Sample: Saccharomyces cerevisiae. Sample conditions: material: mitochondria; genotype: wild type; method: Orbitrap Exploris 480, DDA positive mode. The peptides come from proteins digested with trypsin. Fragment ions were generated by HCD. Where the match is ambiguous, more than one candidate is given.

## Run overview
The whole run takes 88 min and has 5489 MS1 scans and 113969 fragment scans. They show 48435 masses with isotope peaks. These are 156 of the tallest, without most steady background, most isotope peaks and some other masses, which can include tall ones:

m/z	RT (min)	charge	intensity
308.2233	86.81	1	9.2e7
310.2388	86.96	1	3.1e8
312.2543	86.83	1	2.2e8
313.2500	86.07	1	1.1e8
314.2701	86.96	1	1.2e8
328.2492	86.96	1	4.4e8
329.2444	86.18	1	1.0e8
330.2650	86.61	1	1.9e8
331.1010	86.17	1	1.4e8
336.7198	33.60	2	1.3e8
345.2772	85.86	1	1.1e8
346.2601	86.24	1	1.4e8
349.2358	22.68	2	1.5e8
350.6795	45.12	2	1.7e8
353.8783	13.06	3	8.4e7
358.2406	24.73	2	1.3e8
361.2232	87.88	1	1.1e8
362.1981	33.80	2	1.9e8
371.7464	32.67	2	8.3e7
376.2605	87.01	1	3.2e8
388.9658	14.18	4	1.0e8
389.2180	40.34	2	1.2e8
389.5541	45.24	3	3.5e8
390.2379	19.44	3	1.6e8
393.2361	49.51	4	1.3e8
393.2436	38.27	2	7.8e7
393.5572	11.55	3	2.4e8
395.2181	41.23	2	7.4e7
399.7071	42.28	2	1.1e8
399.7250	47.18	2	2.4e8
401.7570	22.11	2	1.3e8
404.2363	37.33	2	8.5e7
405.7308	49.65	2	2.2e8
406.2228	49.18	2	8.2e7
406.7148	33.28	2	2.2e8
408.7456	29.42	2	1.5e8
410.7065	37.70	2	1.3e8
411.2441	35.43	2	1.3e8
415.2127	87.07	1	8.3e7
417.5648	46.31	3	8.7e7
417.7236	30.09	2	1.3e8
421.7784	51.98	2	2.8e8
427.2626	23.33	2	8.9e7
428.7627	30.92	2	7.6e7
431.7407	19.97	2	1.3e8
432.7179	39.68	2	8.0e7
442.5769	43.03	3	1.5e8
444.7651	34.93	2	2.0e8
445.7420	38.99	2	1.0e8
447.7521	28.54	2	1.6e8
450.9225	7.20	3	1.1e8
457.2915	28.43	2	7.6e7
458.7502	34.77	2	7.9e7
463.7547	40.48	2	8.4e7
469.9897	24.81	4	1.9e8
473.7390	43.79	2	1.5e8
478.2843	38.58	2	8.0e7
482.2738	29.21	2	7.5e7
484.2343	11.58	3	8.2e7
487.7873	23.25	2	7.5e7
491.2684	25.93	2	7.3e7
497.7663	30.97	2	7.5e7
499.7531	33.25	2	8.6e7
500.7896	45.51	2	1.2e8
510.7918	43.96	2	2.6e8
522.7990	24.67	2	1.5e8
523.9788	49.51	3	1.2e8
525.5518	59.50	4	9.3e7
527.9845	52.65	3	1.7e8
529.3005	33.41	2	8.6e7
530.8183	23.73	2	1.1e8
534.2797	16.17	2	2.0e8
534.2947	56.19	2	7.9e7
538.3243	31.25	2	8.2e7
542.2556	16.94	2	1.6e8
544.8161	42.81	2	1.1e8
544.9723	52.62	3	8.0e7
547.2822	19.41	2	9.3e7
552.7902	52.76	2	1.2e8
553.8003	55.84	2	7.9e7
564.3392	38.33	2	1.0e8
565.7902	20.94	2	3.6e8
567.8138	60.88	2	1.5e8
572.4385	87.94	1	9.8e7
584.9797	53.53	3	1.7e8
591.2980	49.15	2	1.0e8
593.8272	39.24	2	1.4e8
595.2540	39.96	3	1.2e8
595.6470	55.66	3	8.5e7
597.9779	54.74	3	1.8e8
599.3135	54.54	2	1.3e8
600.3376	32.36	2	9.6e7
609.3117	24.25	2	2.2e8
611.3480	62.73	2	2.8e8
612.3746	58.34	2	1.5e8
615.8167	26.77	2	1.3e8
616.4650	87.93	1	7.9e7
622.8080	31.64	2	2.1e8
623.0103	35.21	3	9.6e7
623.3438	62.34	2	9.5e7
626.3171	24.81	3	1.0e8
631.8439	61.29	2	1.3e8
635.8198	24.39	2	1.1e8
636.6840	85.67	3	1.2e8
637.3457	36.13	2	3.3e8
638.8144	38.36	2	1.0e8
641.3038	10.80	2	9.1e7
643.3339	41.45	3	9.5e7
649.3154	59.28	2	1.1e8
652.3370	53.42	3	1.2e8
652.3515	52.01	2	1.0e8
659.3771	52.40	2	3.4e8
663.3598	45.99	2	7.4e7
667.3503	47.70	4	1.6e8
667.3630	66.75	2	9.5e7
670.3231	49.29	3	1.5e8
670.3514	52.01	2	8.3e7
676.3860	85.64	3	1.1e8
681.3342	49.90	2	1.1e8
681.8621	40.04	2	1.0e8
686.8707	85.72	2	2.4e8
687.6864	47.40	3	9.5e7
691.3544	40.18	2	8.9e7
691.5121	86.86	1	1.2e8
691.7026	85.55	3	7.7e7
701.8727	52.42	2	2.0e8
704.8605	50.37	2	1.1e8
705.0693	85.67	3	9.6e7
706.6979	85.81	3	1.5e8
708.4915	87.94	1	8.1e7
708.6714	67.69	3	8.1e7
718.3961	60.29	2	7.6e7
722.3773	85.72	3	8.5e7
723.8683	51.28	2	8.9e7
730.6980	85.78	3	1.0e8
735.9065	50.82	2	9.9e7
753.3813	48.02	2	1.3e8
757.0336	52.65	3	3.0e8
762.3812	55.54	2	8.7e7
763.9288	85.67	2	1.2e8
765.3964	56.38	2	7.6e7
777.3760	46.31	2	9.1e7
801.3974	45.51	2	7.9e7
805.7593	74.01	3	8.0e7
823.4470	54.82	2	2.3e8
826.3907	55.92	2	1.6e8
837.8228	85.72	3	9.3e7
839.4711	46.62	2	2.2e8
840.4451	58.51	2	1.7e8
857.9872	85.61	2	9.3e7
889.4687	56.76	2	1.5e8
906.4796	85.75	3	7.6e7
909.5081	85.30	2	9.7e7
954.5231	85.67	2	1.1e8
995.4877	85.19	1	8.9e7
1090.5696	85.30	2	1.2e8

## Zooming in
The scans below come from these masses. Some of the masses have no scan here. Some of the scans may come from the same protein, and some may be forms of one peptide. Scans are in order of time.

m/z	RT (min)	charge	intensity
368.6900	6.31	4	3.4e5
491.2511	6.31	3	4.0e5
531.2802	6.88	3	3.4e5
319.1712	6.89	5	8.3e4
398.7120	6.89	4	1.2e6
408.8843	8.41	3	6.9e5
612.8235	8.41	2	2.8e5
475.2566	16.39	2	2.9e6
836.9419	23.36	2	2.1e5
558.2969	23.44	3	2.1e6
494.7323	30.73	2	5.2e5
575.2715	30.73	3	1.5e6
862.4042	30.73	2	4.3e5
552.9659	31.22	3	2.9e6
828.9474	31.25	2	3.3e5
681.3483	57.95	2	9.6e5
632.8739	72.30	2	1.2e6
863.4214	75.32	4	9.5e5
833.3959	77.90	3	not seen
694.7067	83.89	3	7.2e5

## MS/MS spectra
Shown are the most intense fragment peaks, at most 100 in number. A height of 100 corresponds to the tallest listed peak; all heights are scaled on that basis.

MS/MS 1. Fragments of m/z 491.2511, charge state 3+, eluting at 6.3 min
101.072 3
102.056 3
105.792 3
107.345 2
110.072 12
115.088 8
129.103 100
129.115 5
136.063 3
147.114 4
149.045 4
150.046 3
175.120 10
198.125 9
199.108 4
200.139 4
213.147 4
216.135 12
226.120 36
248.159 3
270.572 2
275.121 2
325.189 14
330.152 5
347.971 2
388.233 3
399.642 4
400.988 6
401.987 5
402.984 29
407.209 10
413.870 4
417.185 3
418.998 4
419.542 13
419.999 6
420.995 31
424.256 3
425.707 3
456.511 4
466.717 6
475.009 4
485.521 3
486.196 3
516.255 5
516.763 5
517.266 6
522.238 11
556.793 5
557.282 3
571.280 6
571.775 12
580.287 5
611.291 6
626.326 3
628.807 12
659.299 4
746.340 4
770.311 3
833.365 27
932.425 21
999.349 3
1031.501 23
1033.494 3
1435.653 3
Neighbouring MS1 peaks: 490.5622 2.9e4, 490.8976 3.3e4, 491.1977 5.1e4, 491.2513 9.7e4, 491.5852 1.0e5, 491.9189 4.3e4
Annotation: 175.12 -> y1 +R | 407.21 -> y3 +TM | 522.24 -> y4 +D | 659.30 -> y5 +H | 330.15 -> y5^2 | 746.34 -> y6 +S | 833.37 -> y7 +S | 417.19 -> y7^2 | 932.43 -> y8 +V | 466.72 -> y8^2 | 1031.50 -> y9 +V | 516.26 -> y9^2 | 580.29 -> y10^2 +Q | 628.81 -> y11^2 +P | 419.54 -> y11^3 | 216.14 -> b2 +SK | 571.28 -> y10-H2O^2 | 571.78 -> y10-NH3^2 | 198.13 -> b2-H2O | 199.11 -> b2-NH3 | 325.19 -> int. PQV | 424.26 -> int. PQVV | 101.07 -> immonium Q | 110.07 -> immonium H | 129.12 -> immonium R
Interpretation: SKPQVVSSHDTMR (very strong)
From: Mitochondrial chaperone TCM62 (TCM62, P38228)

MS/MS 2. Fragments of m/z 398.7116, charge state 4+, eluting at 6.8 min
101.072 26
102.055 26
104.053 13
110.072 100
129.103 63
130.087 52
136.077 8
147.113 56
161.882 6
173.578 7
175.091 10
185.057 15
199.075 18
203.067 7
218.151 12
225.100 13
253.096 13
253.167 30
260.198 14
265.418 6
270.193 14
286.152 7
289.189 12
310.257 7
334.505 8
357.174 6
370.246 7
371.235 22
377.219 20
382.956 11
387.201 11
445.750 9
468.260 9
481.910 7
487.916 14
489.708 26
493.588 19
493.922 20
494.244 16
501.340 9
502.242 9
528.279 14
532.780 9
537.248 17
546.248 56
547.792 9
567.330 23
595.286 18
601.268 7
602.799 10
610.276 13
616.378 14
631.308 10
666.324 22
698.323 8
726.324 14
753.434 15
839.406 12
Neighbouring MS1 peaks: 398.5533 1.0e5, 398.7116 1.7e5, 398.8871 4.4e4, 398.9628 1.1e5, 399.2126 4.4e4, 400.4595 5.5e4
Annotation: 147.11 -> y1 +K | 260.20 -> y2 +I | 501.34 -> y4 +LQ | 616.38 -> y5 +D | 753.43 -> y6 +H | 377.22 -> y6^2 | 445.75 -> y7^2 +H | 532.78 -> y9^2 +SS | 493.59 -> y12^3 +REE | 270.19 -> b2 +IR | 528.28 -> b4 +EE | 839.41 -> b7 +SSH | 546.25 -> b9^2 +HD | 602.80 -> b10^2 +L | 129.10 -> y1-H2O | 130.09 -> y1-NH3 | 370.25 -> y3-H2O | 253.17 -> b2-NH3 | 537.25 -> b9-H2O^2 | 371.24 -> a3 | 225.10 -> int. SH | 253.10 -> int. HD | 286.15 -> int. RE | 101.07 -> immonium Q | 102.06 -> immonium E | 110.07 -> immonium H | 493.92 -> y12^3 M+1
Interpretation: IREESSHHDLQIK (very strong)
From: Protein FMP32, mitochondrial (FMP32, P43557)

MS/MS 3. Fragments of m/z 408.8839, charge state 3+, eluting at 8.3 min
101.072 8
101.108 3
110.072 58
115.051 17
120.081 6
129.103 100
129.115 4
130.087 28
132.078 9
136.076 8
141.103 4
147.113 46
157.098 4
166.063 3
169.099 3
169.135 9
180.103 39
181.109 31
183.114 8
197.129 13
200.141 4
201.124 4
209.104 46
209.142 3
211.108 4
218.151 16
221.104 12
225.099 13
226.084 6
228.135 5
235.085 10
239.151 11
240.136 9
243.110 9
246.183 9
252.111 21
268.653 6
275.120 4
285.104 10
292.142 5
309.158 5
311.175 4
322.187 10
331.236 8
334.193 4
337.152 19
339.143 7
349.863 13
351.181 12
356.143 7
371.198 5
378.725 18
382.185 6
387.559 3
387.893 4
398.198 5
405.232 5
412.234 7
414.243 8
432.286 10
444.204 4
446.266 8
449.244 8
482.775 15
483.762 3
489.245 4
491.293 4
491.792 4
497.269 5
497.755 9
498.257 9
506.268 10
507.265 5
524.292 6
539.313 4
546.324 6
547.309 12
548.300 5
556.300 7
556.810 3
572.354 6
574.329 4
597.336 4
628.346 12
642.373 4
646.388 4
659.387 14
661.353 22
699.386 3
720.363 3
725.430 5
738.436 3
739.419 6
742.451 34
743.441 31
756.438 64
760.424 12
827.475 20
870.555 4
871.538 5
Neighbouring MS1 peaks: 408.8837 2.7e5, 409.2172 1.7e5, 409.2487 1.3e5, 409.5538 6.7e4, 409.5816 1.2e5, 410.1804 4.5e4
Annotation: 147.11 -> y1 +K | 218.15 -> y2 +A | 331.24 -> y3 +L | 446.27 -> y4 +D | 574.33 -> y5 +Q | 661.35 -> y6 +S | 760.42 -> y7 +V | 449.24 -> y8^2 +H | 506.27 -> y9^2 +N | 115.05 -> b2 +GG | 129.10 -> y1-H2O | 130.09 -> y1-NH3 | 200.14 -> y2-H2O | 201.12 -> y2-NH3 | 497.76 -> y9-NH3^2 | 351.18 -> int. VNH | 101.07 -> immonium Q | 101.11 -> immonium K | 110.07 -> immonium H | 498.26 -> y9-NH3^2 M+1
Interpretation: GGVNHVSQDLAK (very strong)
From: Protein FMP32, mitochondrial (FMP32, P43557)

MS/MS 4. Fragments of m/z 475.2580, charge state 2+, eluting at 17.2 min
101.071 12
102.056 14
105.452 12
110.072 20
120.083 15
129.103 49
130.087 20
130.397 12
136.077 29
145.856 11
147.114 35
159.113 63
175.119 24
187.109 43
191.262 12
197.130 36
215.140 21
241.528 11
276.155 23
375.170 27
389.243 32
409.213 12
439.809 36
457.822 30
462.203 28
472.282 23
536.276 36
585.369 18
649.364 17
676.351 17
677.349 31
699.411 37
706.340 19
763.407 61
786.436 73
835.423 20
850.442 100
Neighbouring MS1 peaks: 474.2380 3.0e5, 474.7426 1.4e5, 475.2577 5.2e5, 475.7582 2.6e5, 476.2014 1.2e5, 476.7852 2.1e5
Annotation: 147.11 -> y1 +K | 276.16 -> y2 +E | 389.24 -> y3 +I | 536.28 -> y4 +M(+15.99) | 649.36 -> y5 +I | 763.41 -> y6 +N | 850.44 -> y7 +S | 187.11 -> b2 +VS | 129.10 -> y1-H2O | 130.09 -> y1-NH3 | 472.28 -> y4-CH4SO | 585.37 -> y5-CH4SO | 699.41 -> y6-CH4SO | 786.44 -> y7-CH4SO | 159.11 -> a2 | 375.17 -> int. NIM(+15.99) | 462.20 -> int. SNIM(+15.99) | 102.06 -> immonium E
Interpretation: VSNIM(+15.99)IEK (very strong)
From: Uncharacterized protein YGL041W-A, mitochondrial (YGL041W-A, P0C5N3)

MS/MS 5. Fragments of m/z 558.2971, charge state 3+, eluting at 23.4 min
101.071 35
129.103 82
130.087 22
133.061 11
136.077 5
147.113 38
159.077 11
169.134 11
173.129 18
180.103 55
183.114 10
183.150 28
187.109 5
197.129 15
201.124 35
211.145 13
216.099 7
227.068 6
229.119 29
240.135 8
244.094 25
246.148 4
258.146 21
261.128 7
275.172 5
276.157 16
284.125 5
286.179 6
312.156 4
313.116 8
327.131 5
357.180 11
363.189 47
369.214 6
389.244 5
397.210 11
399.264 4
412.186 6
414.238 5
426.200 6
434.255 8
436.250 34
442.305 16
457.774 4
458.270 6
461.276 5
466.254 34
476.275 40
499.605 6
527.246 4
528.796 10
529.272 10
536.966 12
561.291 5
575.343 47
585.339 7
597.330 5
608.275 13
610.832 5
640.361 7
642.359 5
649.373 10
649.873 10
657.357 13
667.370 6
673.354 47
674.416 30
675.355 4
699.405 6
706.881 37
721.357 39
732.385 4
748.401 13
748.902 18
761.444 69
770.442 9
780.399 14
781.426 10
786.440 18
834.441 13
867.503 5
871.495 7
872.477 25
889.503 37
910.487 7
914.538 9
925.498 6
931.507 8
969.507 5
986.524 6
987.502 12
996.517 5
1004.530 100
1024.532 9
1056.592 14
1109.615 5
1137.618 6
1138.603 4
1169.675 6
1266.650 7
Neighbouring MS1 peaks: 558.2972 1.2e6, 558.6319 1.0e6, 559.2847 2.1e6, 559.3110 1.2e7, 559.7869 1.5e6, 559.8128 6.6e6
Annotation: 147.11 -> y1 +K | 276.16 -> y2 +E | 389.24 -> y3 +L | 699.41 -> y6 +PNV | 1056.59 -> y9 +NSR | 528.80 -> y9^2 | 1169.68 -> y10 +I | 585.34 -> y10^2 | 649.37 -> y11^2 +Q | 706.88 -> y12^2 +D | 780.40 -> y13^2 +M(+15.99) | 261.13 -> b2 +LM(+15.99) | 129.10 -> y1-H2O | 130.09 -> y1-NH3 | 258.15 -> y2-H2O | 640.36 -> y11-H2O^2 | 748.40 -> y13-CH4SO^2 | 197.13 -> b2-CH4SO | 312.16 -> b3-CH4SO | 1266.65 -> b11-H2O | 536.97 -> precursor-CH4SO^3 | 101.07 -> immonium Q | 649.87 -> y11^2 M+1 | 748.90 -> y13-CH4SO^2 M+1
Interpretation: LM(+15.99)DQINSRPNVLEK (strong)
From: Uncharacterized protein YGL041W-A, mitochondrial (YGL041W-A, P0C5N3)
Likely also present: SLKLPDSVQK (2+, m/z 557.83): 201.12 -> b2 | 275.17 -> y2 | 442.31 -> b4 | 461.28 -> y4 | 673.35 -> y6 | 786.44 -> y7 | 914.54 -> y8

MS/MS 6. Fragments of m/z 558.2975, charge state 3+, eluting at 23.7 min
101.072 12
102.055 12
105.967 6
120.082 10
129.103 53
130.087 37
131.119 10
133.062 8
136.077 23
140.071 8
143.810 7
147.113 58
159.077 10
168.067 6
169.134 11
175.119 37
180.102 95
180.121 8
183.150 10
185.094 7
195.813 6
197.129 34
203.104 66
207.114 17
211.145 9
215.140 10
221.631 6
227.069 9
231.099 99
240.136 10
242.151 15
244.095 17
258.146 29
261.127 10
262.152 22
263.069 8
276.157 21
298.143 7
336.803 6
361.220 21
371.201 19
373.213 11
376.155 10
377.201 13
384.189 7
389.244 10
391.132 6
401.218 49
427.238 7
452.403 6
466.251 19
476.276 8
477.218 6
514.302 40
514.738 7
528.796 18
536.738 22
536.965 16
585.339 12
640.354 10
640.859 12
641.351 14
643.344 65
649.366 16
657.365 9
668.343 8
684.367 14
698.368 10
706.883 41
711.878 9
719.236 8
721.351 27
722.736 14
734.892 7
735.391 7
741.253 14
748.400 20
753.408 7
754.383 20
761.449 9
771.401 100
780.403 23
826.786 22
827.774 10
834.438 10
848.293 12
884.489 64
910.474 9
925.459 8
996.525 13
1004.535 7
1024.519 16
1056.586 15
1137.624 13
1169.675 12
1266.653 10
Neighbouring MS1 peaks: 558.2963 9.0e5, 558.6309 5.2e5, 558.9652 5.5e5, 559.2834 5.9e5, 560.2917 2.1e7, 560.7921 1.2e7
The same precursor as scan 5 and at about the same time. The peaks in common include that scan's y3, y9, y9^2, y10, y10^2, y11^2, y12^2 and y13^2.
Annotation: 147.11 -> y1 +K | 276.16 -> y2 +E | 389.24 -> y3 +L | 1056.59 -> y9 | 528.80 -> y9^2 | 1169.68 -> y10 +I | 585.34 -> y10^2 | 649.37 -> y11^2 +Q | 706.88 -> y12^2 +D | 780.40 -> y13^2 +M(+15.99) | 261.13 -> b2 +LM(+15.99) | 376.16 -> b3 +D | 129.10 -> y1-H2O | 130.09 -> y1-NH3 | 258.15 -> y2-H2O | 640.86 -> y11-NH3^2 | 698.37 -> y12-NH3^2 | 748.40 -> y13-CH4SO^2 | 771.40 -> y13-H2O^2 | 197.13 -> b2-CH4SO | 910.47 -> b8-CH4SO | 536.97 -> precursor-CH4SO^3 | 391.13 -> int. M(+15.99)DQ | 101.07 -> immonium Q | 102.06 -> immonium E
Interpretation: LM(+15.99)DQINSRPNVLEK (very strong)
From: Uncharacterized protein YGL041W-A, mitochondrial (YGL041W-A, P0C5N3)
Likely also present: TEIQELPER (2+, m/z 557.79): 175.12 -> y1 | 231.10 -> b2 | 401.22 -> y3 | 514.30 -> y4 | 643.34 -> y5 | 884.49 -> y7

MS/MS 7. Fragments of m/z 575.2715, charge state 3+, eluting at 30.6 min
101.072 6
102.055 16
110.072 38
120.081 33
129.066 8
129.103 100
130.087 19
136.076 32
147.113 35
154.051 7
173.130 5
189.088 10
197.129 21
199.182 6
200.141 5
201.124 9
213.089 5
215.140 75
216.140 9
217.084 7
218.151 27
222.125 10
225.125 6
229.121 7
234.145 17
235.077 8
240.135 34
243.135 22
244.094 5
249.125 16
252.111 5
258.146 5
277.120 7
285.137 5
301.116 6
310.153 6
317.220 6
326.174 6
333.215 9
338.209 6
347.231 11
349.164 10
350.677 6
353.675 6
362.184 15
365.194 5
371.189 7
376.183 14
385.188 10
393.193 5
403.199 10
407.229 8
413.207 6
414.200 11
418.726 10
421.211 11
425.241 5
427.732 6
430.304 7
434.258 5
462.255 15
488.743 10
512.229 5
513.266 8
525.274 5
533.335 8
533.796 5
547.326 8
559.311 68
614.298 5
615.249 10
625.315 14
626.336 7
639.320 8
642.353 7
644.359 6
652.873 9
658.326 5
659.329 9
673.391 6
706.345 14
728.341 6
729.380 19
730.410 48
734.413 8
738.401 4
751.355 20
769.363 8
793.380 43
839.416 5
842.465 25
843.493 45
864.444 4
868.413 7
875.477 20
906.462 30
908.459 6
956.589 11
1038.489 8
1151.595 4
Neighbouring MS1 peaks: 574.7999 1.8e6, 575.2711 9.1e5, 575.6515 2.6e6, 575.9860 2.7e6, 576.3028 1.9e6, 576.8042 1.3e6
Annotation: 147.11 -> y1 +K | 333.22 -> y3 +SV | 462.26 -> y4 +E | 625.32 -> y5 +Y | 868.41 -> y7 +NE | 217.08 -> b2 +SE | 615.25 -> b5 +FHN | 728.34 -> b6 +I | 129.10 -> y1-H2O | 130.09 -> y1-NH3 | 189.09 -> a2 | 101.07 -> immonium Q | 102.06 -> immonium E | 110.07 -> immonium H | 120.08 -> immonium F | 136.08 -> immonium Y
Interpretation: SEFHNIQNEYESVK (very strong)
From: Protein FMP32, mitochondrial (FMP32, P43557)
Likely also present: EKYPNHLIGGADLVAK (3+, m/z 575.65): 218.15 -> y2 | 258.15 -> b2 | 317.22 -> y3 | 421.21 -> b3 | 430.30 -> y4 | 673.39 -> y7 | 730.41 -> y8 | 769.36 -> b6 | 843.49 -> y9

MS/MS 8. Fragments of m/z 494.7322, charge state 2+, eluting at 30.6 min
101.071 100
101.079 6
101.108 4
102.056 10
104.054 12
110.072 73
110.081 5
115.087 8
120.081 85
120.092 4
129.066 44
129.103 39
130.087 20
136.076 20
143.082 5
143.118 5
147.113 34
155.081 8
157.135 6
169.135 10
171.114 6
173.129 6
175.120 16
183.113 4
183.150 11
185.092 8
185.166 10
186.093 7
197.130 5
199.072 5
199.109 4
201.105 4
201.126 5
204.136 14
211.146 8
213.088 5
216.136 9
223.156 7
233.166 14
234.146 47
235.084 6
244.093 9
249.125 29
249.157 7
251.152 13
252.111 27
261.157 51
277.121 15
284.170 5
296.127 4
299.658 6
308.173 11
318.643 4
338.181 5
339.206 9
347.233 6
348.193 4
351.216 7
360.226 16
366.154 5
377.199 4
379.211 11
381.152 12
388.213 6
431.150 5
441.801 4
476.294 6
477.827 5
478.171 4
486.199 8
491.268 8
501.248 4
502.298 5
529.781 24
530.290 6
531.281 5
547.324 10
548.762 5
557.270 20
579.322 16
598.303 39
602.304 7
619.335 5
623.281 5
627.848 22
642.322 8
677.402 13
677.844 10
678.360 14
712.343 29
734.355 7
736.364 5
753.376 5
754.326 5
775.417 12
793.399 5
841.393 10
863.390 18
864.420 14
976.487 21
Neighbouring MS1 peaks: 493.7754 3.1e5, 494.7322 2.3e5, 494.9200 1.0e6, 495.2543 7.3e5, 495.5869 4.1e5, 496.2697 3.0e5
Annotation: 175.12 -> y1 +R | 338.18 -> y2 +Y | 501.25 -> y3 +Y | 598.30 -> y4 +P | 299.66 -> y4^2 | 712.34 -> y5 +N | 841.39 -> y6 +E | 277.12 -> b2 +FE | 249.13 -> a2 | 102.06 -> immonium E | 120.08 -> immonium F | 136.08 -> immonium Y
Interpretation: FENPYYR (very strong)
From: Mitochondrial nicotinamide adenine dinucleotide transporter 1 (YIA6, P40556)
Likely also present: GAAGIHLEDQMVGGK (3+, m/z 494.92): 129.07 -> b2 | 147.11 -> y1 | 204.14 -> y2 | 261.16 -> y3 | 360.23 -> y4 | 491.27 -> y5 | 734.36 -> y7 | 976.49 -> y9

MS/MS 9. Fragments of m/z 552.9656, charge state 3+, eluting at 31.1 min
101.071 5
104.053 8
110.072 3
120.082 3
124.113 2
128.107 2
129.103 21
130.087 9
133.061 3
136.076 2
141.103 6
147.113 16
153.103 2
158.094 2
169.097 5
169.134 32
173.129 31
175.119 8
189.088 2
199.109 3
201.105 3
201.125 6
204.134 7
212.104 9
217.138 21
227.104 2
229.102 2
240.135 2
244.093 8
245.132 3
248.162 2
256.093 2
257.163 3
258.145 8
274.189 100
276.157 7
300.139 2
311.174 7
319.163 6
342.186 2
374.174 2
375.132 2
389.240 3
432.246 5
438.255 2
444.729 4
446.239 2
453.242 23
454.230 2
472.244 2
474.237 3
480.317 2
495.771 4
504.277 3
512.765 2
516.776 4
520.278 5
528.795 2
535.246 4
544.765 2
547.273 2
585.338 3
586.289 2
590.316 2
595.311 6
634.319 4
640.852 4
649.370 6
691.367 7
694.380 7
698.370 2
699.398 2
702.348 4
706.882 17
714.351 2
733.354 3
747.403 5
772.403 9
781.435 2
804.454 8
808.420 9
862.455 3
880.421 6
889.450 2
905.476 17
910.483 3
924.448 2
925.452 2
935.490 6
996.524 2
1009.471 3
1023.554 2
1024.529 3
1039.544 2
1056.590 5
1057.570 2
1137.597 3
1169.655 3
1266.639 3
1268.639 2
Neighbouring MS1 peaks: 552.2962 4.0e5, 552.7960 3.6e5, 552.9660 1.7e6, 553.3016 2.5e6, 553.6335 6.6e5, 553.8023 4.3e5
Relative to scan 5, this peptide measures about 15.99 Da lighter. Shared peaks include that scan's y3, y6, y9, y9^2, y10, y10^2, y11^2 and y12^2. Shifted by that mass, divided by the ion's charge: scan 5's b2 to 245.13, y13^2 to 772.40.
Annotation: 147.11 -> y1 +K | 276.16 -> y2 +E | 389.24 -> y3 +L | 699.40 -> y6 +PNV | 1056.59 -> y9 +NSR | 528.80 -> y9^2 | 1169.66 -> y10 +I | 585.34 -> y10^2 | 649.37 -> y11^2 +Q | 706.88 -> y12^2 +D | 772.40 -> y13^2 +M | 245.13 -> b2 +LM | 1268.64 -> b11 | 691.37 -> b12^2 +L | 129.10 -> y1-H2O | 130.09 -> y1-NH3 | 258.15 -> y2-H2O | 1039.54 -> y9-NH3 | 520.28 -> y9-NH3^2 | 640.85 -> y11-NH3^2 | 698.37 -> y12-NH3^2 | 217.14 -> a2 | 311.17 -> int. PNV | 375.13 -> int. MDQ | 101.07 -> immonium Q | 104.05 -> immonium M
Interpretation: LMDQINSRPNVLEK (very strong)
From: Uncharacterized protein YGL041W-A, mitochondrial (YGL041W-A, P0C5N3)
Likely also present: APMLTTDNLK (2+, m/z 552.29): 169.10 -> b2 | 300.14 -> b3 | 590.32 -> y5 | 804.45 -> y7 | 935.49 -> y8

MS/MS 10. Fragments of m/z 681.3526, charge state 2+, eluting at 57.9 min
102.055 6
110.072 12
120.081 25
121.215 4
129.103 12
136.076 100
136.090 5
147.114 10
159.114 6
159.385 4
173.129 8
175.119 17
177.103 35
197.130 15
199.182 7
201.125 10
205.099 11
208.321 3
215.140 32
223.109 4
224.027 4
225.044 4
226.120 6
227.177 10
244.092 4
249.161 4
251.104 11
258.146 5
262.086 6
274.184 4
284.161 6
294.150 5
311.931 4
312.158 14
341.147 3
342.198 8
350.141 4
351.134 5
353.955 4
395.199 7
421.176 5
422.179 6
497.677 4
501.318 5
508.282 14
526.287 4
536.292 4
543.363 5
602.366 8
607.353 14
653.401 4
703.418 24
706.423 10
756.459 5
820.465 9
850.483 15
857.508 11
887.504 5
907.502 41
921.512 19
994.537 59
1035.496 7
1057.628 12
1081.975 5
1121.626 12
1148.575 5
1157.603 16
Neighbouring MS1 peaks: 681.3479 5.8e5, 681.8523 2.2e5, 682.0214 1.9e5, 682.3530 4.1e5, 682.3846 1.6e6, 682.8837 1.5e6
Annotation: 175.12 -> y1 +R | 501.32 -> y4 +NLV | 602.37 -> y5 +T | 703.42 -> y6 +T | 850.48 -> y7 +F | 907.50 -> y8 +G | 994.54 -> y9 +S | 1157.60 -> y10 +Y | 205.10 -> b2 +GF | 177.10 -> a2 | 223.11 -> int. YS-CO | 251.10 -> int. YS | 120.08 -> immonium F | 136.08 -> immonium Y
Interpretation: GFYSGFTTNLVR (very strong)
From: Mitochondrial nicotinamide adenine dinucleotide transporter 1 (YIA6, P40556)

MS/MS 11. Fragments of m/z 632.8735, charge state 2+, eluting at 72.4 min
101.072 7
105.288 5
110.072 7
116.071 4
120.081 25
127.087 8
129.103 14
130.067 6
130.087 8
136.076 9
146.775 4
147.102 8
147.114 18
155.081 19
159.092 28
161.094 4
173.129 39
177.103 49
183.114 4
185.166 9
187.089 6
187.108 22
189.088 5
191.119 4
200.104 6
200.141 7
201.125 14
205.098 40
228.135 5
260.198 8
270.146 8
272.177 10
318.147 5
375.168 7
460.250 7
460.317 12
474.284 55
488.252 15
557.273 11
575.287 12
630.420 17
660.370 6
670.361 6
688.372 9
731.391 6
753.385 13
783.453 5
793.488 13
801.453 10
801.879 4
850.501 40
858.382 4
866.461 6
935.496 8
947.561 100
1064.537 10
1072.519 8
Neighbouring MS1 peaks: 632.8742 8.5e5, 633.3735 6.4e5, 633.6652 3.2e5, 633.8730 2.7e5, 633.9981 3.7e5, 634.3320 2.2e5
Annotation: 147.11 -> y1 +K | 260.20 -> y2 +L | 460.32 -> y4 +SL | 630.42 -> y6 +GI | 793.49 -> y7 +Y | 850.50 -> y8 +G | 947.56 -> y9 +P | 474.28 -> y9^2 | 205.10 -> b2 +GF | 129.10 -> y1-H2O | 130.09 -> y1-NH3 | 187.09 -> b2-H2O | 177.10 -> a2 | 127.09 -> int. PG-CO | 155.08 -> int. PG | 173.13 -> int. IS-CO | 183.11 -> int. IS-H2O | 201.13 -> int. IS | 318.15 -> int. PGY | 375.17 -> int. PGYG | 488.25 -> int. PGYGI | 575.29 -> int. PGYGIS | 120.08 -> immonium F | 136.08 -> immonium Y
Interpretation: GFIPGYGISLLK (very strong)
From: Mitochondrial chaperone TCM62 (TCM62, P38228)

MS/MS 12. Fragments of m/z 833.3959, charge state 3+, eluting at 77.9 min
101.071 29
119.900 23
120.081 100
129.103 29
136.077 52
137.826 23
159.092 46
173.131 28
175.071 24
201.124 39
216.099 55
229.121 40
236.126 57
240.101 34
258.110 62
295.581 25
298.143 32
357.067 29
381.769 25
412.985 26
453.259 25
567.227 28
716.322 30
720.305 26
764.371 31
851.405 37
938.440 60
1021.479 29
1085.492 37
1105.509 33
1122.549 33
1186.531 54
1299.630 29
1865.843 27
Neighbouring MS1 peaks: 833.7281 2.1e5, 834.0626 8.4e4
Annotation: 764.37 -> y7 | 851.41 -> y8 +S | 938.44 -> y9 +S | 1085.49 -> y10 +M(+15.99) | 1186.53 -> y11 +T | 1299.63 -> y12 +L | 216.10 -> b2 +SQ | 129.10 -> y1-H2O | 1021.48 -> y10-CH4SO | 101.07 -> immonium Q
Interpretation: SQNDVDALVEQLTM(+15.99)SSSDSQSIK (strong)
From: Mitochondrial chaperone TCM62 (TCM62, P38228)

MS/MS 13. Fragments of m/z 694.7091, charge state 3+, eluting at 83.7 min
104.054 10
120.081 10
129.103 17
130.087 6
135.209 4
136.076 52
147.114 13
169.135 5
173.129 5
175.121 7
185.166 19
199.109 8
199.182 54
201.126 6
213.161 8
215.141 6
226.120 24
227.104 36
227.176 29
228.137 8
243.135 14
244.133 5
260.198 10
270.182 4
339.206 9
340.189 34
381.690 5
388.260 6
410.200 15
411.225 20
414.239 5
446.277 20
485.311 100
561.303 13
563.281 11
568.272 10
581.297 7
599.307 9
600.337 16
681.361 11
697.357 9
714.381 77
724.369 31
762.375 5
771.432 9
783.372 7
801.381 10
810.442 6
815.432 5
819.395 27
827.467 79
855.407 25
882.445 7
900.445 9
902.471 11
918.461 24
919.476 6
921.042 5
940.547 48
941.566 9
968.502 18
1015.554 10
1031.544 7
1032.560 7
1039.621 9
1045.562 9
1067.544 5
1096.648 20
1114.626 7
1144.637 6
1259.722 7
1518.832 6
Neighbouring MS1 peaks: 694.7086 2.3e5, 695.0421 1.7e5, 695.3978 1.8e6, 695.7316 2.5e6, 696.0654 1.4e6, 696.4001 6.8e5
Annotation: 175.12 -> y1 +R | 446.28 -> y4 +GTL | 561.30 -> y5 +D | 724.37 -> y6 +Y | 855.41 -> y7 +M | 968.50 -> y8 +L | 213.16 -> b2 +LV | 771.43 -> b7 | 902.47 -> b8 +M | 1015.55 -> b9 +L | 1114.63 -> b10 +V | 185.17 -> a2 | 104.05 -> immonium M | 136.08 -> immonium Y
Interpretation: LVSIDKDMLVLMYDGTLR (very strong)
From: Mitochondrial chaperone TCM62 (TCM62, P38228)

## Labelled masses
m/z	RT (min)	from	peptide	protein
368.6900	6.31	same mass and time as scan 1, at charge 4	SKPQVVSSHDTMR	TCM62
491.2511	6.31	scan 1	SKPQVVSSHDTMR	TCM62
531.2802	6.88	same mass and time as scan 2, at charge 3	IREESSHHDLQIK	FMP32
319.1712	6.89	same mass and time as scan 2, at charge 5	IREESSHHDLQIK	FMP32
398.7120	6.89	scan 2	IREESSHHDLQIK	FMP32
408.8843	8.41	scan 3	GGVNHVSQDLAK	FMP32
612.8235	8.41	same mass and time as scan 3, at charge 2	GGVNHVSQDLAK	FMP32
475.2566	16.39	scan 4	VSNIM(+15.99)IEK	YGL041W-A
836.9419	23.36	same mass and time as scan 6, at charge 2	LM(+15.99)DQINSRPNVLEK	YGL041W-A
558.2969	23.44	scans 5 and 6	LM(+15.99)DQINSRPNVLEK	YGL041W-A
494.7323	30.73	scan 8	FENPYYR	YIA6
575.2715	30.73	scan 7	SEFHNIQNEYESVK	FMP32
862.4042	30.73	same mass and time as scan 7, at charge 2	SEFHNIQNEYESVK	FMP32
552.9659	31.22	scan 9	LMDQINSRPNVLEK	YGL041W-A
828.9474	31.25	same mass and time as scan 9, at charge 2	LMDQINSRPNVLEK	YGL041W-A
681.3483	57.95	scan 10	GFYSGFTTNLVR	YIA6
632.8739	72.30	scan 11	GFIPGYGISLLK	TCM62
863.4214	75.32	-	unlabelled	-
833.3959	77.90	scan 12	SQNDVDALVEQLTM(+15.99)SSSDSQSIK	TCM62
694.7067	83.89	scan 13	LVSIDKDMLVLMYDGTLR	TCM62

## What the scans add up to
- Scans 1, 11, 12 and 13: 4 peptides of Mitochondrial chaperone TCM62 (TCM62, P38228). These scans cover residues 65-77, 170-192, 250-267 and 442-453 of its 572 residues.
- Scans 2, 3 and 7: 3 peptides of Protein FMP32, mitochondrial (FMP32, P43557). These scans cover residues 64-75, 103-116 and 148-160 of its 207 residues.
- Scans 4, 5, 6 and 9: 2 peptides of Uncharacterized protein YGL041W-A, mitochondrial (YGL041W-A, P0C5N3). These scans cover residues 64-77 and 81-88 of its 154 residues.
- Scans 8 and 10: 2 peptides of Mitochondrial nicotinamide adenine dinucleotide transporter 1 (YIA6, P40556). These scans cover residues 114-120 and 335-346 of its 373 residues.